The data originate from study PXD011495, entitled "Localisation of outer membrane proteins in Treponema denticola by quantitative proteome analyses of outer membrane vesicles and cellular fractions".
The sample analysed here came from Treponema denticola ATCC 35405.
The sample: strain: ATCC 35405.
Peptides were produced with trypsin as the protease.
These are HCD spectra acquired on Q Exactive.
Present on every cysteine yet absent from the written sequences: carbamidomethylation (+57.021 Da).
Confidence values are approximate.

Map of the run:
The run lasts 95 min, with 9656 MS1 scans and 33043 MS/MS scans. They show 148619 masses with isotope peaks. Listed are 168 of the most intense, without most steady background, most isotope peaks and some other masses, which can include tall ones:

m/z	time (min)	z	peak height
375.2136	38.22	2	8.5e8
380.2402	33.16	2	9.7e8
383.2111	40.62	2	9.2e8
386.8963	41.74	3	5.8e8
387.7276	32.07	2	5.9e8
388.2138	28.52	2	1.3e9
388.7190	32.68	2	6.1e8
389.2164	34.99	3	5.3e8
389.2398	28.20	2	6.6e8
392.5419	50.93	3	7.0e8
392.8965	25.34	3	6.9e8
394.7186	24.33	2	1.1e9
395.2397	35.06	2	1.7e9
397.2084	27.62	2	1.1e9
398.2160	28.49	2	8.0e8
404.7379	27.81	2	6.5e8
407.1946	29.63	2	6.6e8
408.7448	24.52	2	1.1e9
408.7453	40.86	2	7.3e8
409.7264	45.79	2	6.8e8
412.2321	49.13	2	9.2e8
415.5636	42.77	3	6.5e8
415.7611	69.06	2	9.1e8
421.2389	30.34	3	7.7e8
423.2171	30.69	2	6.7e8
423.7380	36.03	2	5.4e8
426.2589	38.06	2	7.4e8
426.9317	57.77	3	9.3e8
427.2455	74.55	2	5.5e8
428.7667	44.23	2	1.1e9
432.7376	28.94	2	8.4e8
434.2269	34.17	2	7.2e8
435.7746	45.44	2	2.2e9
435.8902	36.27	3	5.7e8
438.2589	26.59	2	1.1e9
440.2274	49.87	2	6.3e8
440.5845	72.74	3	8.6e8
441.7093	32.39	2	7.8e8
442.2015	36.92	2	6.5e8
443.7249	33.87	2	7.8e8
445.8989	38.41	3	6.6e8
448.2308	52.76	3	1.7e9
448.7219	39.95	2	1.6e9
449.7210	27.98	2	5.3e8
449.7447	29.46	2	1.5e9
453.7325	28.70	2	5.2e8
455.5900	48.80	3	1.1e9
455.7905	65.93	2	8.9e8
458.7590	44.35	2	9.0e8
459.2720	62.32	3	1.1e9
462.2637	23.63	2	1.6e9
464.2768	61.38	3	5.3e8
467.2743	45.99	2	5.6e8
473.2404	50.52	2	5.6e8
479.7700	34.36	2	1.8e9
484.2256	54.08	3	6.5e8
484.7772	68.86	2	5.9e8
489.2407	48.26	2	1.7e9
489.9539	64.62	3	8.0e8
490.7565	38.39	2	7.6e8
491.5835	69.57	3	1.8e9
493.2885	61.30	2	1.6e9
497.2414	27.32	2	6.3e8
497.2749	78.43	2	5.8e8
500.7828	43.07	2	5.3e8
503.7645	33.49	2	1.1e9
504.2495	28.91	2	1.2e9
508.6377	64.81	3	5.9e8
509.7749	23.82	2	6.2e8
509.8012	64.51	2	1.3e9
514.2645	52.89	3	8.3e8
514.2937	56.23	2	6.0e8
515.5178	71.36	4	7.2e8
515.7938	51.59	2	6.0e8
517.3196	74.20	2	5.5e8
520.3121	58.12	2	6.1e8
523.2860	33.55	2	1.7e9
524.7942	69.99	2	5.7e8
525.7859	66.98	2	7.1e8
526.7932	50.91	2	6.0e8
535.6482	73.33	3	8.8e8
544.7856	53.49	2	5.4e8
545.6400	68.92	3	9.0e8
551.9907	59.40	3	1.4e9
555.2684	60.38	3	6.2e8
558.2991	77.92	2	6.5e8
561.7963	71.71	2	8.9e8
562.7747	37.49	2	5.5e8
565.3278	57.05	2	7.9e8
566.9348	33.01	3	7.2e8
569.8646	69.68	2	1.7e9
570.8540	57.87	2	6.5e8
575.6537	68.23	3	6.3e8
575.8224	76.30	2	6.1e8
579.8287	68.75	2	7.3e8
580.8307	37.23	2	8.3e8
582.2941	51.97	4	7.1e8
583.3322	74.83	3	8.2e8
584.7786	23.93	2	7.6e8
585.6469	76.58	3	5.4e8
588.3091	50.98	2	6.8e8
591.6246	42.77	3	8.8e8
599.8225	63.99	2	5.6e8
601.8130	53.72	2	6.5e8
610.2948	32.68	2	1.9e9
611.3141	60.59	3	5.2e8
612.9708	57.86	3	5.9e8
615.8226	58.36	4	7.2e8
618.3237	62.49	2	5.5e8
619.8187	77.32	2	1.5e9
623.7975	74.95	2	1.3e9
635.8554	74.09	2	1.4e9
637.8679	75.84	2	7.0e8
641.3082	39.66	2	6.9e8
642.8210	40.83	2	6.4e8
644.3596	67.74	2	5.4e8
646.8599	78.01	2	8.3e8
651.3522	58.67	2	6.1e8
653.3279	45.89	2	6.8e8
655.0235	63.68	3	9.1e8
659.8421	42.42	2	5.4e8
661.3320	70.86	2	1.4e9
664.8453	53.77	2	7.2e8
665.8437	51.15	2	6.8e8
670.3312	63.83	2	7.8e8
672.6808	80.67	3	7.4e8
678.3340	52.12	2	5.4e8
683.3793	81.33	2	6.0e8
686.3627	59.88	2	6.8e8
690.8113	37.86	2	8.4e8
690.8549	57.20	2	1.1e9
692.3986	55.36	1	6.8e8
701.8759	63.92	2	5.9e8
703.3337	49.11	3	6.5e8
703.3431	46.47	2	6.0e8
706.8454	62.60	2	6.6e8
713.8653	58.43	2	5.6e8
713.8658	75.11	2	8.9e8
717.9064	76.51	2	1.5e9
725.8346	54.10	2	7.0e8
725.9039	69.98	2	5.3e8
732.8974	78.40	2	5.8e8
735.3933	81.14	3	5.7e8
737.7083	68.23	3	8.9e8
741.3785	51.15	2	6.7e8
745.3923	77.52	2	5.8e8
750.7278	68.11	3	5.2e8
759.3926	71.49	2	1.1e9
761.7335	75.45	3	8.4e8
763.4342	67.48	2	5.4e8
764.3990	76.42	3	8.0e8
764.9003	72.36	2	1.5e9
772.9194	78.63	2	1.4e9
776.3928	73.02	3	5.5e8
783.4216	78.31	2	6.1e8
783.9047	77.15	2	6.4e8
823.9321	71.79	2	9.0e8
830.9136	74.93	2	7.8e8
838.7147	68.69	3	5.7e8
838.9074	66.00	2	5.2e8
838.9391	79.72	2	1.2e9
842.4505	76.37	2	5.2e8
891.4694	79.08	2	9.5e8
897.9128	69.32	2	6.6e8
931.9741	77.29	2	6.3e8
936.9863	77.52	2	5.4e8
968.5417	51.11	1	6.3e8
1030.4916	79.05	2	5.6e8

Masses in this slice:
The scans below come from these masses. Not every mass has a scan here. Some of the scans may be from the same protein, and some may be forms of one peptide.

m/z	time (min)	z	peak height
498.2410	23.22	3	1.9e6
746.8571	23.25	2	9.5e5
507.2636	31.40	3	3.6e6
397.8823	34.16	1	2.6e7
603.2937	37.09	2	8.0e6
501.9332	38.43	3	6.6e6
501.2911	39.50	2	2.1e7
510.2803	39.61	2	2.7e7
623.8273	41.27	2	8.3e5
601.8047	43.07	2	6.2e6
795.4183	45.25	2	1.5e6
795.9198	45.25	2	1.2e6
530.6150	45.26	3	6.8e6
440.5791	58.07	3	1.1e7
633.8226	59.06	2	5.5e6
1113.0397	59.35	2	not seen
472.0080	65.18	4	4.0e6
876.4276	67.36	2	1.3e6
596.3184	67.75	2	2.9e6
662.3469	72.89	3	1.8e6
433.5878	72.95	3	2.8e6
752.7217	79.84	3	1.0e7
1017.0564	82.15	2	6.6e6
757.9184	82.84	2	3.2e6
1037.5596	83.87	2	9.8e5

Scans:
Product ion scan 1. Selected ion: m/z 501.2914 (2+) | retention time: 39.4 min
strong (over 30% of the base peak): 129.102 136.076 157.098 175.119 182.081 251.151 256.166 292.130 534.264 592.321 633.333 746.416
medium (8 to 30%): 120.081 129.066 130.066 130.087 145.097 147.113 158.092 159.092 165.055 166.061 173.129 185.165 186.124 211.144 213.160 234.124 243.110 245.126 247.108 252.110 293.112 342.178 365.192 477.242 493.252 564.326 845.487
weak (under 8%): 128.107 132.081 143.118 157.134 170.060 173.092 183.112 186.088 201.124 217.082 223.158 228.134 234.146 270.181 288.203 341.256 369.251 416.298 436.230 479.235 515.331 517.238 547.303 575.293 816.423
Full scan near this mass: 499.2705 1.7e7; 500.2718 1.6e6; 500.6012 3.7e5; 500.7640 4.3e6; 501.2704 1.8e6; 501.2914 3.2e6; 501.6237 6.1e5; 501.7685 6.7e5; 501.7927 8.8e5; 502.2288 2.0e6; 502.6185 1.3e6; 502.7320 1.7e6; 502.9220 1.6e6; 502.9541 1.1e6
Assignment: GVVLVGGGTSR (near certain)
Peak annotations: a2 = 129.10 | b2 = 157.10 | y1-17 = 158.09 | y1 = 175.12 | internal VL-28 = 185.17 | internal VL = 213.16 | y2-17 = 245.13 | b3 = 256.17 | internal LVG = 270.18 | a4 = 341.26 | b4 = 369.25 | y5 = 477.24 | y6-17 = 517.24 | y6 = 534.26 | y7 = 633.33 | y8 = 746.42 | y9 = 845.49

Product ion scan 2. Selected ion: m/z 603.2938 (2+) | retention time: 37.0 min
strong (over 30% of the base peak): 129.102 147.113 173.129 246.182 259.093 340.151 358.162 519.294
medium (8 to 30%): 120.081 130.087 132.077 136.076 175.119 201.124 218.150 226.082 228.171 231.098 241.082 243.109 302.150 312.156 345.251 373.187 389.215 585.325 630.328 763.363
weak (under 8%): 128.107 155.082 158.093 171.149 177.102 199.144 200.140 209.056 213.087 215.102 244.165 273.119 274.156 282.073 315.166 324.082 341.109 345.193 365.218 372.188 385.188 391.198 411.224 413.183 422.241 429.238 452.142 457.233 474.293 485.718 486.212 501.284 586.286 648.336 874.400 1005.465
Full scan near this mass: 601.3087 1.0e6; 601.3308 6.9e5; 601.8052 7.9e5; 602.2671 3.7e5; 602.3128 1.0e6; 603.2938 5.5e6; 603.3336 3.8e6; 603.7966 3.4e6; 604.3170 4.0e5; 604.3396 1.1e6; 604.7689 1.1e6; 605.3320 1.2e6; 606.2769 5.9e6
Assignment: SINQDEPGFAK (near certain)
Peak annotations: imm F = 120.08 | y1-18 = 129.10 | y1-17 = 130.09 | y1 = 147.11 | a2 = 173.13 | y2-18 = 200.14 | b2 = 201.12 | y2 = 218.15 | internal PGF = 302.15 | b3 = 315.17 | y3 = 365.22 | internal PGFA = 373.19 | y4 = 422.24 | y5 = 519.29 | y6-18 = 630.33 | y6 = 648.34 | y7 = 763.36 | y8-17 = 874.40 | y9 = 1005.47

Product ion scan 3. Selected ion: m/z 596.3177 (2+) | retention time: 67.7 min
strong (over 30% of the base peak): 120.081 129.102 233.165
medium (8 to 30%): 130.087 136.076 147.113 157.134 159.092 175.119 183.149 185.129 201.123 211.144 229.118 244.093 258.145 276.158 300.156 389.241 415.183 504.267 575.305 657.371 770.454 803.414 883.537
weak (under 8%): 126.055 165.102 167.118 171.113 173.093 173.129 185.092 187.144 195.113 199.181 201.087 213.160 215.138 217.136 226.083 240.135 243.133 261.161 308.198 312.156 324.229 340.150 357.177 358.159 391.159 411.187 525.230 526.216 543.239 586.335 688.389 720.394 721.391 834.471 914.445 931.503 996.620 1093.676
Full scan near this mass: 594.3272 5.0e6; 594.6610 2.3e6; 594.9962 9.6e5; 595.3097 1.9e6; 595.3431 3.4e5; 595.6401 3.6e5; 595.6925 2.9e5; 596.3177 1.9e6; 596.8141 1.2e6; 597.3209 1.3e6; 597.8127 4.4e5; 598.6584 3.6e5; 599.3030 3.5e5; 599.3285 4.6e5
Assignment: LFQDIADIEK (near certain)
Peak annotations: imm F = 120.08 | y1-18 = 129.10 | y1-17 = 130.09 | y1 = 147.11 | a2 = 233.17 | y2-18 = 258.15 | b2 = 261.16 | y2 = 276.16 | internal DIA = 300.16 | internal DIE-18 = 340.15 | internal QDI = 357.18 | internal DIE = 358.16 | y3 = 389.24 | internal FQD = 391.16 | internal DIAD = 415.18 | y4 = 504.27 | y5 = 575.31 | y6 = 688.39 | y7 = 803.41 | y8-17 = 914.45

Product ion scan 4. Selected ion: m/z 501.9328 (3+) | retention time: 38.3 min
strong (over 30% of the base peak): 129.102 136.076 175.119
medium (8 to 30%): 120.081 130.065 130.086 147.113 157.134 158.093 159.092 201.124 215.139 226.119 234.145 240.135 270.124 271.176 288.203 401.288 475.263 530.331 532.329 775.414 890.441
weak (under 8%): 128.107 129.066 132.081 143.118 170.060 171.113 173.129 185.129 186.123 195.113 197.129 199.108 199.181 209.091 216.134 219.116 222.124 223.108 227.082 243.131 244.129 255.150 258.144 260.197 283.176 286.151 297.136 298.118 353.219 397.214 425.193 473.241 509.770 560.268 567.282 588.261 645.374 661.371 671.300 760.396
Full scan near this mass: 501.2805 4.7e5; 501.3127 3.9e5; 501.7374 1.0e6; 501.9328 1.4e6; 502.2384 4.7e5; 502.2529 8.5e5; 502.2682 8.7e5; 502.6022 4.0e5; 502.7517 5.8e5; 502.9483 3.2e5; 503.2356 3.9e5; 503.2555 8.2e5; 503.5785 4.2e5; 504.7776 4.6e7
Assignment: EKLDKDNEMILR (near certain)
Peak annotations: y1-17 = 158.09 | y1 = 175.12 | b2-18 = 240.14 | b2 = 258.14 | y2-17 = 271.18 | y2 = 288.20 | b3-18 = 353.22 | y3 = 401.29 | y8^2 = 509.77 | y4 = 532.33 | y9^2 = 567.28 | y5 = 661.37 | y6 = 775.41 | y7 = 890.44

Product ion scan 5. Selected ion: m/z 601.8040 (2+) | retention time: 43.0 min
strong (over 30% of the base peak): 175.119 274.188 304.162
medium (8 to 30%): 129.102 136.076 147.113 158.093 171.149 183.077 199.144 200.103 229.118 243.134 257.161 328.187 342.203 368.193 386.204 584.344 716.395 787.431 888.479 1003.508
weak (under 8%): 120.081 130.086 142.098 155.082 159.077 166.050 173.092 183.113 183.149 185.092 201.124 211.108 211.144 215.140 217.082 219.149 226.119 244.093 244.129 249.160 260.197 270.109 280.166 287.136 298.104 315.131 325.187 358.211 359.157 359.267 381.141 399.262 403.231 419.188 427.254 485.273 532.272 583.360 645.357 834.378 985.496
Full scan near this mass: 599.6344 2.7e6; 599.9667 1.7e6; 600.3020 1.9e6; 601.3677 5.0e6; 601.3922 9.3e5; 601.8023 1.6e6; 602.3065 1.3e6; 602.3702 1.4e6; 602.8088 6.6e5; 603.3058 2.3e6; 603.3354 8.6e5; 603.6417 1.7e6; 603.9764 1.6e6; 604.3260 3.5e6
Assignment: AQDTAALIDER (near certain)
Peak annotations: y1-17 = 158.09 | y1 = 175.12 | b2-17 = 183.08 | b2 = 200.10 | internal TAA-18 = 226.12 | internal TAA = 244.13 | a3 = 287.14 | b3-17 = 298.10 | y2 = 304.16 | b3 = 315.13 | internal LID = 342.20 | internal DTAA = 359.16 | y3 = 419.19 | y4 = 532.27 | y5 = 645.36 | y6 = 716.40 | y7 = 787.43 | y8 = 888.48 | y9-18 = 985.50 | y9 = 1003.51

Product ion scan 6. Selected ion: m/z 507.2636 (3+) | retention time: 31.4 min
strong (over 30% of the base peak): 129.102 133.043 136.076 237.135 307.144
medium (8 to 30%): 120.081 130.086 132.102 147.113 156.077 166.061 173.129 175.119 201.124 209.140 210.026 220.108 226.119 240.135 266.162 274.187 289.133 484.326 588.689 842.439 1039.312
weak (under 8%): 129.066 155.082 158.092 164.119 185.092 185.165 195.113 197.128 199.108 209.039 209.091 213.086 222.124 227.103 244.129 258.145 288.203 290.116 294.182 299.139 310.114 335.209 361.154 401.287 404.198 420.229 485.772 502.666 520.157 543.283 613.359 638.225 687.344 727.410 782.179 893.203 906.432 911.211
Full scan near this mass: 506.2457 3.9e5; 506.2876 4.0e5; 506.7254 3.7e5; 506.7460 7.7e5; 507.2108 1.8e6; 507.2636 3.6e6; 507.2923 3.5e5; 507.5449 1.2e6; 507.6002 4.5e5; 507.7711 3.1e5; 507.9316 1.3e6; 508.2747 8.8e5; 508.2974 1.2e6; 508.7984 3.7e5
Compared with scan 4, this peptide measures about 15.99 Da heavier. The peaks in common include that scan's b2, y1, y2 and y3. Shifted by that mass: scan 4's y7 to 906.43.
Assignment: EKLDKDNEM[+15.9949]ILR (very likely)
Peak annotations: y1-17 = 158.09 | y1 = 175.12 | b2-18 = 240.14 | b2 = 258.15 | y2 = 288.20 | y3 = 401.29 | y4-64 = 484.33 | y6-64 = 727.41 | y7-64 = 842.44 | y7 = 906.43

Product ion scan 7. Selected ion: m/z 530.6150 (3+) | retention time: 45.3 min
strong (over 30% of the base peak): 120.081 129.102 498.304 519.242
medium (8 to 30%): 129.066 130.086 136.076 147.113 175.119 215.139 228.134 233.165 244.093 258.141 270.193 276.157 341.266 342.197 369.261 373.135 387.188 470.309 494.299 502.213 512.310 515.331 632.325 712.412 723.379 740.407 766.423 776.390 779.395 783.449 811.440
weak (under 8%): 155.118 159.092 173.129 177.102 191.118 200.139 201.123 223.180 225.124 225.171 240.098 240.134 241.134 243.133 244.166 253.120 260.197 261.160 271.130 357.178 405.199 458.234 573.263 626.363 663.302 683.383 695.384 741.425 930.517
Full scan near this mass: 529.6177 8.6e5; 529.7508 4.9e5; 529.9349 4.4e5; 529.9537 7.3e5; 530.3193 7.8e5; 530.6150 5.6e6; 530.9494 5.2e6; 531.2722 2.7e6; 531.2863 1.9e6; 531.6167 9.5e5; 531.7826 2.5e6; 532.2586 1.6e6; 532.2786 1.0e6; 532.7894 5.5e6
Assignment: RLVEQGGAFINEEK (near certain)
Peak annotations: imm F = 120.08 | internal GA = 129.07 | y1-18 = 129.10 | y1-17 = 130.09 | y1 = 147.11 | internal IN-28 = 200.14 | internal IN = 228.13 | internal FI-28 = 233.17 | internal NE = 244.09 | internal FI = 261.16 | b2 = 270.19 | y2 = 276.16 | a3 = 341.27 | b6^2 = 342.20 | internal VEQ = 357.18 | b3 = 369.26 | internal NEE = 373.14 | y3-18 = 387.19 | y3 = 405.20 | a4 = 470.31 | b4 = 498.30 | y4-17 = 502.21 | y4 = 519.24 | b5 = 626.36 | y5 = 632.33 | b6 = 683.38 | a7 = 712.41 | b7-17 = 723.38 | b7 = 740.41 | y6 = 779.40 | a8 = 783.45 | b8 = 811.44

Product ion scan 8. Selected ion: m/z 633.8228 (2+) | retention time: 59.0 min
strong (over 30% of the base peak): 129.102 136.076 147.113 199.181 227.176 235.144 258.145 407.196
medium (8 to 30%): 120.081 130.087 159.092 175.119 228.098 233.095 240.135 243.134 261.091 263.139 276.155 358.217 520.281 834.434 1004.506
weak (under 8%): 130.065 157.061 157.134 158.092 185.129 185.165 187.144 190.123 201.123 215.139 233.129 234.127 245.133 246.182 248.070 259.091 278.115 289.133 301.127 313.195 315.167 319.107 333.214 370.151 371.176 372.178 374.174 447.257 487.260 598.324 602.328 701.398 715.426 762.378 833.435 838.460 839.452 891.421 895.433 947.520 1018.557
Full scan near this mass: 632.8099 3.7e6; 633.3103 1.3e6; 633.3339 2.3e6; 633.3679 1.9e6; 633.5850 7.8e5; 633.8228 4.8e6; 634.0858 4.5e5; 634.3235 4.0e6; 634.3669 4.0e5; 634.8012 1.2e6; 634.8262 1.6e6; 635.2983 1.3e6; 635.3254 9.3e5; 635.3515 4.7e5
Assignment: YVIEEWNSVK (near certain)
Peak annotations: y1-18 = 129.10 | y1-17 = 130.09 | imm Y = 136.08 | y1 = 147.11 | imm W = 159.09 | a2 = 235.14 | y2 = 246.18 | b2 = 263.14 | y3 = 333.21 | b3-18 = 358.22 | internal IEE = 372.18 | y4 = 447.26 | b4-18 = 487.26 | y6 = 762.38 | y7 = 891.42 | y8 = 1004.51

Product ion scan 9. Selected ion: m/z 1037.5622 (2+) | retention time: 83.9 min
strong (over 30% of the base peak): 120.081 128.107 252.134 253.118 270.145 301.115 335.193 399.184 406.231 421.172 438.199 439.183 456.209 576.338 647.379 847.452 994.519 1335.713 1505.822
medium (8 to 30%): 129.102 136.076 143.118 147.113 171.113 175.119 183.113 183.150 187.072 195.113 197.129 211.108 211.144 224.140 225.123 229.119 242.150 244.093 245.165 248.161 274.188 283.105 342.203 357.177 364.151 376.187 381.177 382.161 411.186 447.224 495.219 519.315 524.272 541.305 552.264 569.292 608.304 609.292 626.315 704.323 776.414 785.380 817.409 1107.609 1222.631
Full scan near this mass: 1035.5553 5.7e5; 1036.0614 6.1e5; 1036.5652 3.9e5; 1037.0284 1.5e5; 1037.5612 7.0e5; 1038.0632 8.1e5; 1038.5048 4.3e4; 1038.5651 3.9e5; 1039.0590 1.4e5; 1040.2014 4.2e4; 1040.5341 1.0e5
Assignment: not identified

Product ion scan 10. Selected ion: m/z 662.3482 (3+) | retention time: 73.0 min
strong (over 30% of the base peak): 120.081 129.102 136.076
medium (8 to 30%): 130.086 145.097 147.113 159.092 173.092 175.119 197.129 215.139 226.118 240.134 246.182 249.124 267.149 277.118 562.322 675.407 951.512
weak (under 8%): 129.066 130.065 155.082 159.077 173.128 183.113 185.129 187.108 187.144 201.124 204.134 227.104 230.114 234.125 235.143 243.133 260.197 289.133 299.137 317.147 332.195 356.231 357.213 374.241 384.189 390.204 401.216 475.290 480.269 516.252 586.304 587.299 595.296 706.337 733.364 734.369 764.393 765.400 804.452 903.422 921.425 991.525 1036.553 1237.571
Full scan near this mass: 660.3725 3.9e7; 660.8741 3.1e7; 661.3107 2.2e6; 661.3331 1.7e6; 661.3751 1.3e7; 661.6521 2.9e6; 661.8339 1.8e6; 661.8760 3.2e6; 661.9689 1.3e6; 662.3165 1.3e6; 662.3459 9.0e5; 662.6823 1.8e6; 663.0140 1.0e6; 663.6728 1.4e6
Assignment: TAEEKFNTIFEISTQVK (near certain)
Peak annotations: imm F = 120.08 | y1-18 = 129.10 | y1-17 = 130.09 | a2 = 145.10 | y1 = 147.11 | b2-18 = 155.08 | b2 = 173.09 | internal IS-28 = 173.13 | internal IS-18 = 183.11 | internal TI-28 = 187.14 | internal TI-18 = 197.13 | internal IS = 201.12 | internal TI = 215.14 | internal TQ = 230.11 | internal EI = 243.13 | y2 = 246.18 | internal FE-28 = 249.12 | internal FE = 277.12 | internal STQ-18 = 299.14 | internal STQ = 317.15 | y3-18 = 356.23 | y3-17 = 357.21 | y3 = 374.24 | internal IFE = 390.20 | y4 = 475.29 | y5 = 562.32 | y6 = 675.41 | b6 = 706.34 | y7 = 804.45 | b8-18 = 903.42 | b8 = 921.43 | y8 = 951.51

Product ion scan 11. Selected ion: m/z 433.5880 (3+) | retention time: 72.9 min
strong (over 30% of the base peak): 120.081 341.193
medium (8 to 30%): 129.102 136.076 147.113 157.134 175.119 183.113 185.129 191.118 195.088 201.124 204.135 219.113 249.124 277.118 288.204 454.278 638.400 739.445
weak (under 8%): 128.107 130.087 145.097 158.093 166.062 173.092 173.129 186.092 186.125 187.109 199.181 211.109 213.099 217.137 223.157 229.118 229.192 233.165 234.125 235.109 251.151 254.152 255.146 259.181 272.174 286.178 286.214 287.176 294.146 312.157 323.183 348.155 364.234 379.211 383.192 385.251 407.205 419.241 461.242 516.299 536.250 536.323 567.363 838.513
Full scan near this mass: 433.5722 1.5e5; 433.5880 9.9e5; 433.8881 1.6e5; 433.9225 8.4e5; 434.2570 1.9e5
Assignment: LAFEVTALIHGK (near certain)
Peak annotations: imm F = 120.08 | y1-18 = 129.10 | y1-17 = 130.09 | internal TA-28 = 145.10 | y1 = 147.11 | a2 = 157.13 | internal TA = 173.09 | internal VT-28 = 173.13 | internal VT-18 = 183.11 | b2 = 185.13 | y2-18 = 186.13 | y2-17 = 187.11 | internal AF-28 = 191.12 | internal HG = 195.09 | internal VT = 201.12 | y2 = 204.14 | internal EV-18 = 211.11 | internal AF = 219.11 | internal IH-28 = 223.16 | internal EV = 229.12 | internal FE-28 = 249.12 | internal IH = 251.15 | internal FE = 277.12 | internal TAL = 286.18 | y3-18 = 323.18 | y3 = 341.19 | internal AFE = 348.16 | internal LIH = 364.23 | y4 = 454.28 | b4 = 461.24 | y5 = 567.36 | y6 = 638.40 | y7 = 739.45 | y8 = 838.51

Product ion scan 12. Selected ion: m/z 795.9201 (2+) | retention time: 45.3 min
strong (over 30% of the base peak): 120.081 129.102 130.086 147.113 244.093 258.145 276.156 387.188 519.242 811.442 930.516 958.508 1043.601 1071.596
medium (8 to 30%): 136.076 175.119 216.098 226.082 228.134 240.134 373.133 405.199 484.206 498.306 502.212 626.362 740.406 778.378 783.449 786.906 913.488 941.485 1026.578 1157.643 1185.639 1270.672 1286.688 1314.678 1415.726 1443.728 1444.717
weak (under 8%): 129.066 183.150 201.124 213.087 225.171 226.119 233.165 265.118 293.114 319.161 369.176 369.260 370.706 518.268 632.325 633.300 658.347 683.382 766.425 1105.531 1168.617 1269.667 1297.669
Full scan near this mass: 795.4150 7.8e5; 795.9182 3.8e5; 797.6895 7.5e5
Assignment: RLVEQGGAFINEEK via the M+1 peak (near certain)
Peak annotations: imm F = 120.08 | internal GA = 129.07 | y1-18 = 129.10 | y1-17 = 130.09 | y1 = 147.11 | internal NE-28 = 216.10 | internal NE-18 = 226.08 | internal IN = 228.13 | internal NE = 244.09 | y2-18 = 258.15 | y2 = 276.16 | b3 = 369.26 | b7^2 = 370.71 | internal NEE = 373.13 | y3-18 = 387.19 | y3 = 405.20 | b4 = 498.31 | y4-17 = 502.21 | y4 = 519.24 | b5 = 626.36 | y5 = 632.33 | b6 = 683.38 | b7 = 740.41 | a8 = 783.45 | prec-17^2 = 786.91 | b8 = 811.44 | a9 = 930.52 | b9-17 = 941.49 | b9 = 958.51 | a10 = 1043.60 | b10 = 1071.60 | a11 = 1157.64 | b11-17 = 1168.62 | b11 = 1185.64 | a12 = 1286.69 | b12 = 1314.68 | y13-18 = 1415.73 | b13 = 1443.73

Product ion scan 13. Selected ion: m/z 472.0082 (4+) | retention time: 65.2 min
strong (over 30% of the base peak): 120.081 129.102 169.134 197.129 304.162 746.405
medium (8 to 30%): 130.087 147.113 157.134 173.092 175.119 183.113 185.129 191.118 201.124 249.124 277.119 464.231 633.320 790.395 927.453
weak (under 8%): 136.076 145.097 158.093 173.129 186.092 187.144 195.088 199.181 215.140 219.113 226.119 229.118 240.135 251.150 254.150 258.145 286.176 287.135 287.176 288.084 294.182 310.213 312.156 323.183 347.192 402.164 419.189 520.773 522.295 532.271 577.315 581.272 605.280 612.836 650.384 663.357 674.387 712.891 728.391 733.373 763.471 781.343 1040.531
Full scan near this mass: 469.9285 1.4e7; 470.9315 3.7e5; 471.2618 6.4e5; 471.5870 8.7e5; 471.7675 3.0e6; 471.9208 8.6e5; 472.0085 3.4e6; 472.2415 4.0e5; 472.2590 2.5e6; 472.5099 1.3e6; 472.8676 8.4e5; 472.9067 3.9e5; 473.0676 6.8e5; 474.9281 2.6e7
Relative to scan 11, the neutral mass is about 586.26 Da heavier. The peaks in common include scan 11's b2 and y1. Moved by the same mass: scan 11's y2 to 790.40 (y7 here), y3 to 927.45 (y8 here), y4 to 1040.53 (y9 here).
Assignment: LAFEVTALIHGKEEAEK (near certain)
Peak annotations: imm F = 120.08 | y1-18 = 129.10 | y1-17 = 130.09 | y1 = 147.11 | a2 = 157.13 | b2 = 185.13 | y2-18 = 258.15 | internal TAL = 286.18 | internal HGK = 323.18 | y3 = 347.19 | y8^2 = 464.23 | y9^2 = 520.77 | y10^2 = 577.32 | y5 = 605.28 | y11^2 = 612.84 | y12^2 = 663.36 | y13^2 = 712.89 | y6 = 733.37 | y7 = 790.40 | y8 = 927.45 | y9 = 1040.53

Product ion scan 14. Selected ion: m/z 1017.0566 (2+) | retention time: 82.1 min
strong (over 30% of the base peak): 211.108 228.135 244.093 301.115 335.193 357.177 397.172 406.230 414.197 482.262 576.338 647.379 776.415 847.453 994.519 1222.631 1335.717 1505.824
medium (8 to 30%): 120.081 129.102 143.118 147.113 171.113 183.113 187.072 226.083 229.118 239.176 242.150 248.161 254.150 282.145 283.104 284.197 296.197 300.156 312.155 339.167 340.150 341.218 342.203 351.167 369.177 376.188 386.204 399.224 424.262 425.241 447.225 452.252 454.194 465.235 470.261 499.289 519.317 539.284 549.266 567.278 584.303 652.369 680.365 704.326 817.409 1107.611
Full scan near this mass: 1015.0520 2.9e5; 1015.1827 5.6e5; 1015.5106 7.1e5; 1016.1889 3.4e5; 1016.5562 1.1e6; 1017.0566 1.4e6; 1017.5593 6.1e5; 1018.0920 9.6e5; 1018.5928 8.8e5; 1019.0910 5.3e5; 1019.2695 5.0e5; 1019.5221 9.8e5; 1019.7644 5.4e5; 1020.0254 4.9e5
Assignment: LNEGIGIIDLFAEAGLASTK via the M+1 peak (near certain)
Peak annotations: imm F = 120.08 | y1-18 = 129.10 | internal GI-28 = 143.12 | y1 = 147.11 | internal GI = 171.11 | internal EG = 187.07 | b2-17 = 211.11 | internal NE-18 = 226.08 | b2 = 228.14 | internal ID = 229.12 | internal AGL = 242.15 | internal NE = 244.09 | y2 = 248.16 | internal EGI-18 = 282.15 | internal NEG-18 = 283.10 | internal IGI = 284.20 | internal EGI = 300.16 | internal NEG = 301.12 | y3 = 335.19 | b3-18 = 339.17 | b3-17 = 340.15 | internal GIGI = 341.22 | internal IID = 342.20 | b3 = 357.18 | internal DLF = 376.19 | a4 = 386.20 | b4-17 = 397.17 | internal GIID = 399.22 | y4 = 406.23 | b4 = 414.20 | internal DLFA = 447.23 | y5 = 519.32 | b6-17 = 567.28 | y6 = 576.34 | b6 = 584.30 | y7 = 647.38 | b7-17 = 680.37 | y8 = 776.42 | y9 = 847.45 | y10 = 994.52 | y11 = 1107.61 | y12 = 1222.63 | y13 = 1335.72 | y15 = 1505.82

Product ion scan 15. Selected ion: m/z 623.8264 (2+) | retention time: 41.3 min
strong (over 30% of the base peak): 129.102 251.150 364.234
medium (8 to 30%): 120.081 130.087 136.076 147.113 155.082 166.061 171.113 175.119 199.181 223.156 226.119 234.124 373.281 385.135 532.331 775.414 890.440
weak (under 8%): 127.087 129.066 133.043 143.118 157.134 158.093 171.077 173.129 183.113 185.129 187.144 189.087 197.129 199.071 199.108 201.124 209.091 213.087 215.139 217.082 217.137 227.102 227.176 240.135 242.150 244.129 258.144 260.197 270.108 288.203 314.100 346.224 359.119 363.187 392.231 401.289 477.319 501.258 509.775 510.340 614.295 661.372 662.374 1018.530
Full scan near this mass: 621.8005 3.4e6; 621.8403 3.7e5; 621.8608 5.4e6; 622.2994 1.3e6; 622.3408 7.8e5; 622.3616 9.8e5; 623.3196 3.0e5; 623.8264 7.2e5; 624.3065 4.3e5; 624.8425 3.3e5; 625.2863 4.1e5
Relative to scan 4, this peptide measures about 257.14 Da lighter. Recurring here: that scan's y1, y2, y3, y4, y5, y6, y7 and y8^2.
Assignment: LDKDNEMILR (near certain)
Peak annotations: y1-17 = 158.09 | y1 = 175.12 | a2 = 201.12 | y2 = 288.20 | y3 = 401.29 | y8-17^2 = 501.26 | y8^2 = 509.78 | y4 = 532.33 | y5 = 661.37 | y6 = 775.41 | y7 = 890.44 | y8 = 1018.53

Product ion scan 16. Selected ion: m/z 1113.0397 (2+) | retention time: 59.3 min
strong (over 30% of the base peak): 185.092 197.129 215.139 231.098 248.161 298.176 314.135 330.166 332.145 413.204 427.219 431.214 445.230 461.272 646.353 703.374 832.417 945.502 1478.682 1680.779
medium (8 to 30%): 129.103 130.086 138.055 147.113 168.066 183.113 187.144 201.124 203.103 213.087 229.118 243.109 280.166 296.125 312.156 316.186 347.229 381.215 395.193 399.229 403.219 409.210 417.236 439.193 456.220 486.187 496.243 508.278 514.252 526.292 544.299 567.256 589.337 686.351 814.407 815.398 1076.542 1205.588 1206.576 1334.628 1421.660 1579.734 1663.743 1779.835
Assignment: ITTEVTTGSEEMLEGGQNVTK via the M+1 peak (near certain)
Peak annotations: y1-18 = 129.10 | y1-17 = 130.09 | y1 = 147.11 | internal VT-18 = 183.11 | internal TT-18 = 185.09 | a2 = 187.14 | b2-18 = 197.13 | internal VT = 201.12 | internal TT = 203.10 | internal TE-18 = 213.09 | b2 = 215.14 | internal EV = 229.12 | internal TE = 231.10 | internal QN = 243.11 | y2 = 248.16 | b3-18 = 298.18 | internal TEV-18 = 312.16 | internal TTE-18 = 314.14 | b3 = 316.19 | internal TEV = 330.17 | internal TTE = 332.15 | y3 = 347.23 | a4 = 417.24 | b4-18 = 427.22 | internal TTEV = 431.21 | b4 = 445.23 | y4 = 461.27 | b5-18 = 526.29 | b5 = 544.30 | y5 = 589.34 | y6 = 646.35 | y7-17 = 686.35 | y7 = 703.37 | y8-18 = 814.41 | y8-17 = 815.40 | y8 = 832.42 | y9 = 945.50 | y10 = 1076.54 | y11 = 1205.59 | y12 = 1334.63 | y13 = 1421.66 | y14 = 1478.68 | y15 = 1579.73 | y16-17 = 1663.74 | y16 = 1680.78 | y17 = 1779.84

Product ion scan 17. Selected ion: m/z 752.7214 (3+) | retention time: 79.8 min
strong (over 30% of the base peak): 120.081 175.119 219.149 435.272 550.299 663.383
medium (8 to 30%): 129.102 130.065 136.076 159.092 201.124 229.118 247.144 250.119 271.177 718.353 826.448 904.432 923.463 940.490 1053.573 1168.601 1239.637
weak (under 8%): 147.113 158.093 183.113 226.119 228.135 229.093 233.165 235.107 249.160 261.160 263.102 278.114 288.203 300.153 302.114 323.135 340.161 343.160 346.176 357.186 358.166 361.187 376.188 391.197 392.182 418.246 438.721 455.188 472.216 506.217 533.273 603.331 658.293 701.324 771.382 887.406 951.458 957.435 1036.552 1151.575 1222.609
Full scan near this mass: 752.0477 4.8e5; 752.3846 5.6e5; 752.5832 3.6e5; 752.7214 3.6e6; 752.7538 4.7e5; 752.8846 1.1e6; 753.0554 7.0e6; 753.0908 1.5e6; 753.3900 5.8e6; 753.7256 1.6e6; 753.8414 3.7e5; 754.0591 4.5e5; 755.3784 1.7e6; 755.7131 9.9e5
Assignment: FVNNKDWLADLNYIDFLR (near certain)
Peak annotations: imm F = 120.08 | imm Y = 136.08 | y1-17 = 158.09 | imm W = 159.09 | y1 = 175.12 | internal DL-28 = 201.12 | a2 = 219.15 | internal LN = 228.14 | internal NN = 229.09 | internal DL = 229.12 | internal FL-28 = 233.17 | internal DF-28 = 235.11 | b2 = 247.14 | internal NY-28 = 250.12 | internal FL = 261.16 | internal DF = 263.10 | y2-17 = 271.18 | internal NY = 278.11 | y2 = 288.20 | internal LAD = 300.15 | internal DW = 302.11 | internal DLN = 343.16 | internal NNK = 357.19 | b3 = 361.19 | internal IDF = 376.19 | internal LNY = 391.20 | internal YID = 392.18 | y3-17 = 418.25 | y3 = 435.27 | internal NNKD = 472.22 | y4-17 = 533.27 | y4 = 550.30 | b5 = 603.33 | y5 = 663.38 | b6-17 = 701.32 | b6 = 718.35 | y6 = 826.45 | b7-17 = 887.41 | b7 = 904.43 | y7-17 = 923.46 | y7 = 940.49 | y8-17 = 1036.55 | y8 = 1053.57 | y9-17 = 1151.58 | y9 = 1168.60 | y10-17 = 1222.61 | y10 = 1239.64

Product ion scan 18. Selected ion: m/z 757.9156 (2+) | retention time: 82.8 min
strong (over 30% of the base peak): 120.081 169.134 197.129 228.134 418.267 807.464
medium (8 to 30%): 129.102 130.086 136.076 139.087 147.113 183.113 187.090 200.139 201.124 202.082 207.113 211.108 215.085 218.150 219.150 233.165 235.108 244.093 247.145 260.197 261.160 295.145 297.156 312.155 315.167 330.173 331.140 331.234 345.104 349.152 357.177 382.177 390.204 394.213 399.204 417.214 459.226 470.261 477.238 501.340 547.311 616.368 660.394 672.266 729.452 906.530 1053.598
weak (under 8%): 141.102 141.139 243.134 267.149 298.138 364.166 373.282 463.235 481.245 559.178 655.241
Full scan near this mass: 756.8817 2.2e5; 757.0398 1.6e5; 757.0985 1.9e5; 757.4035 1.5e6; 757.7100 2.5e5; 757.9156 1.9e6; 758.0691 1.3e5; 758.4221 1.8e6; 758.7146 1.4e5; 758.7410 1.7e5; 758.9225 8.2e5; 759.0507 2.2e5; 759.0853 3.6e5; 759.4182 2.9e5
Assignment: INSFFVFLESLAK (near certain)
Peak annotations: imm F = 120.08 | y1-18 = 129.10 | y1-17 = 130.09 | y1 = 147.11 | a2 = 200.14 | y2-17 = 201.12 | b2-17 = 211.11 | y2 = 218.15 | b2 = 228.13 | b3-18 = 297.16 | b3-17 = 298.14 | b3 = 315.17 | internal NSF-18 = 331.14 | y3 = 331.23 | internal NSF = 349.15 | internal SFF-18 = 364.17 | internal SFF = 382.18 | internal FLE = 390.20 | internal FFV = 394.21 | y4 = 418.27 | internal FLES = 477.24 | internal SFFV = 481.25 | y5 = 547.31 | y6 = 660.39 | y7 = 807.46 | y8 = 906.53 | y9 = 1053.60

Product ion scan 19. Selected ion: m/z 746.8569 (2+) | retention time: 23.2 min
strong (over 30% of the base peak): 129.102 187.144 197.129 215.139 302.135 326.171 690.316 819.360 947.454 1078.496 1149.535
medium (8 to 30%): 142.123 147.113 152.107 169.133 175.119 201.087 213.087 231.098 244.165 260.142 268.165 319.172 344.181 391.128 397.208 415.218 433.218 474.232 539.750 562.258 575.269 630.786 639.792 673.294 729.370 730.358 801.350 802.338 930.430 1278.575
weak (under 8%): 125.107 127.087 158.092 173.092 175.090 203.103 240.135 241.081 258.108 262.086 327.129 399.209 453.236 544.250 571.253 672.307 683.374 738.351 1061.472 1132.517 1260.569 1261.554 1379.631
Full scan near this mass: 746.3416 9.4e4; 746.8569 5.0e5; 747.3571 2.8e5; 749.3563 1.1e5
Assignment: LTEAMKEQENGSR (near certain)
Peak annotations: y1-17 = 158.09 | internal EA-28 = 173.09 | y1 = 175.12 | a2 = 187.14 | b2-18 = 197.13 | internal EA = 201.09 | internal TE-28 = 203.10 | internal TE-18 = 213.09 | b2 = 215.14 | internal TE = 231.10 | internal EQ = 258.11 | internal MK = 260.14 | internal TEA = 302.14 | y3 = 319.17 | b3-18 = 326.17 | b3 = 344.18 | b4-18 = 397.21 | b4 = 415.22 | y4 = 433.22 | y8^2 = 474.23 | y9^2 = 539.75 | y5-18 = 544.25 | y5 = 562.26 | y10^2 = 575.27 | y11-18^2 = 630.79 | y11^2 = 639.79 | y6-18 = 672.31 | y6-17 = 673.29 | y6 = 690.32 | prec-17^2 = 738.35 | y7-18 = 801.35 | y7-17 = 802.34 | y7 = 819.36 | y8-17 = 930.43 | y8 = 947.45 | y9-17 = 1061.47 | y9 = 1078.50 | y10 = 1149.54 | y11-18 = 1260.57 | y11-17 = 1261.55 | y11 = 1278.58 | y12 = 1379.63

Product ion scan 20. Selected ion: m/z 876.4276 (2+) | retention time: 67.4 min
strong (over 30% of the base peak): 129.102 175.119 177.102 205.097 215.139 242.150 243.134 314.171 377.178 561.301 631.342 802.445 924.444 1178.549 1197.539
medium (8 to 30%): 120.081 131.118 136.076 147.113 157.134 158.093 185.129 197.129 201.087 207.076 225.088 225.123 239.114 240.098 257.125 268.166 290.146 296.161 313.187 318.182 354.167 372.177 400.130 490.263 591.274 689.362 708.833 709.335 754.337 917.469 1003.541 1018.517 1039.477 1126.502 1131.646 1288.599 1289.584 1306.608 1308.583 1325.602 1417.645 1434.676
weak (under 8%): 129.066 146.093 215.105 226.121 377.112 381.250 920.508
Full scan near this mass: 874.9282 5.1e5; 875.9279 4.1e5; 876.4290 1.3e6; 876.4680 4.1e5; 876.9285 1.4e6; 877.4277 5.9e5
Assignment: GFIQQCTDLQALSDR (near certain)
Peak annotations: imm F = 120.08 | internal AL-28 = 157.13 | y1-17 = 158.09 | y1 = 175.12 | a2 = 177.10 | internal AL = 185.13 | b2 = 205.10 | internal IQ = 242.15 | internal QQ = 257.13 | y2 = 290.15 | internal LQA = 313.19 | b3 = 318.18 | internal CTD = 377.11 | y3 = 377.18 | y4 = 490.26 | y5 = 561.30 | y6 = 689.36 | y12-18^2 = 708.83 | y12-18^2 iso1 = 709.34 | y7 = 802.45 | y8 = 917.47 | y9 = 1018.52 | y10 = 1178.55 | y11-18 = 1288.60 | y11-17 = 1289.58 | y11 = 1306.61 | y12-17 = 1417.65 | y12 = 1434.68

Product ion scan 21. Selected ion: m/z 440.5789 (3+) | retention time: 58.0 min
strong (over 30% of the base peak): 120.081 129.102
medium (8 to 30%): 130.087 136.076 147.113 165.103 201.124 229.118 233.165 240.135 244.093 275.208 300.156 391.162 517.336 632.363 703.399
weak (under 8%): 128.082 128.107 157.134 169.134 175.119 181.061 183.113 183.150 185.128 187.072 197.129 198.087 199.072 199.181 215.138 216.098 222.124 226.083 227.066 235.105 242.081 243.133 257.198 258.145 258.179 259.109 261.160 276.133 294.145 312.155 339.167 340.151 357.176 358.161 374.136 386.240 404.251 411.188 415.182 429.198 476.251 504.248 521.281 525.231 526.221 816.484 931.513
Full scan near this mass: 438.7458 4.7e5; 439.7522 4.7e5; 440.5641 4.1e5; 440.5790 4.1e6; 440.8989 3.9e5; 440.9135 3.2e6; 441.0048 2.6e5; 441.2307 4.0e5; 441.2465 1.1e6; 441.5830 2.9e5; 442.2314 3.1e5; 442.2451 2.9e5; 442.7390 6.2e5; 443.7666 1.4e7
Compared with scan 3, this peptide measures about 128.09 Da heavier. Shared peaks include scan 3's b2 and y1. Shifted by that mass: scan 3's y2 to 404.25 (y3 here), y3 to 517.34 (y4 here), y4 to 632.36 (y5 here), y5 to 703.40 (y6 here), y6 to 816.48 (y7 here).
Assignment: LFQDIADIEKK (near certain)
Peak annotations: imm F = 120.08 | y1-18 = 129.10 | y1-17 = 130.09 | y1 = 147.11 | internal IA-28 = 157.13 | internal IA = 185.13 | internal AD = 187.07 | internal DI-28 = 201.12 | internal IE-28 = 215.14 | internal QD-28 = 216.10 | internal DI = 229.12 | a2 = 233.17 | internal EK-18 = 240.14 | internal IE = 243.13 | internal QD = 244.09 | y2-18 = 257.20 | internal EK = 258.15 | y2-17 = 258.18 | b2 = 261.16 | y2 = 275.21 | internal FQ = 276.13 | internal DIA = 300.16 | internal DIE-18 = 340.15 | internal QDI = 357.18 | internal DIE = 358.16 | y3-18 = 386.24 | internal FQD = 391.16 | y3 = 404.25 | internal DIAD = 415.18 | internal ADIE = 429.20 | a4 = 476.25 | b4 = 504.25 | y4 = 517.34 | y9-18^2 = 521.28 | y5 = 632.36 | y6 = 703.40 | y7 = 816.48 | y8 = 931.51

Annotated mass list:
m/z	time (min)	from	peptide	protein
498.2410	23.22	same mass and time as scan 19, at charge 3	LTEAMKEQENGSR	Methyl-accepting chemotaxis protein (Q73IZ4)
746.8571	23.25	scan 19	LTEAMKEQENGSR	Methyl-accepting chemotaxis protein (Q73IZ4)
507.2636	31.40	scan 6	EKLDKDNEM[+15.9949]ILR	tyrS
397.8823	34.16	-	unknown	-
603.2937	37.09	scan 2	SINQDEPGFAK	Methyl-accepting chemotaxis protein (Q73IZ4)
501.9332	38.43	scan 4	EKLDKDNEMILR	tyrS
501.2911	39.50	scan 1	GVVLVGGGTSR	tyrS
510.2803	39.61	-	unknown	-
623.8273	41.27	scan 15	LDKDNEMILR	tyrS
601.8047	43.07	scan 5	AQDTAALIDER	Methyl-accepting chemotaxis protein (Q73IZ4)
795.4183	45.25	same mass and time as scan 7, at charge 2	RLVEQGGAFINEEK	tyrS
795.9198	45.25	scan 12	RLVEQGGAFINEEK via the M+1 peak	tyrS
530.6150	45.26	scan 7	RLVEQGGAFINEEK	tyrS
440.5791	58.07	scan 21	LFQDIADIEKK	Methyl-accepting chemotaxis protein (Q73IZ4)
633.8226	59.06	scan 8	YVIEEWNSVK	Methyl-accepting chemotaxis protein (Q73IZ4)
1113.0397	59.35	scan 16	ITTEVTTGSEEMLEGGQNVTK via the M+1 peak	Methyl-accepting chemotaxis protein (Q73IZ4)
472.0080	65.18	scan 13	LAFEVTALIHGKEEAEK	tyrS
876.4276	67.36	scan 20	GFIQQCTDLQALSDR	tyrS
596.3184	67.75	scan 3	LFQDIADIEK	Methyl-accepting chemotaxis protein (Q73IZ4)
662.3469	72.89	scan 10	TAEEKFNTIFEISTQVK	Methyl-accepting chemotaxis protein (Q73IZ4)
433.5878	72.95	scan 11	LAFEVTALIHGK	tyrS
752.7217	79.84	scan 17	FVNNKDWLADLNYIDFLR	tyrS
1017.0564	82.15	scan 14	LNEGIGIIDLFAEAGLASTK via the M+1 peak	tyrS
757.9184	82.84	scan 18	INSFFVFLESLAK	Methyl-accepting chemotaxis protein (Q73IZ4)
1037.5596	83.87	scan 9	unknown	-

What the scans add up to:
- Scans 1, 4, 6, 7, 11, 12, 13, 14, 15, 17 and 20: 9 peptides of Tyrosine--tRNA ligase (tyrS, Q73PD8). These scans cover residues 12-26, 66-76, 119-136, 291-307, 335-354, 359-372 and 383-394 of its 406 residues.
- Scans 2, 3, 5, 8, 10, 16, 18, 19 and 21: 9 peptides of Methyl-accepting chemotaxis protein (TDE_2783, Q73IZ4). These scans cover residues 58-81, 219-228, 235-256, 583-599, 605-617 and 629-649 of its 705 residues.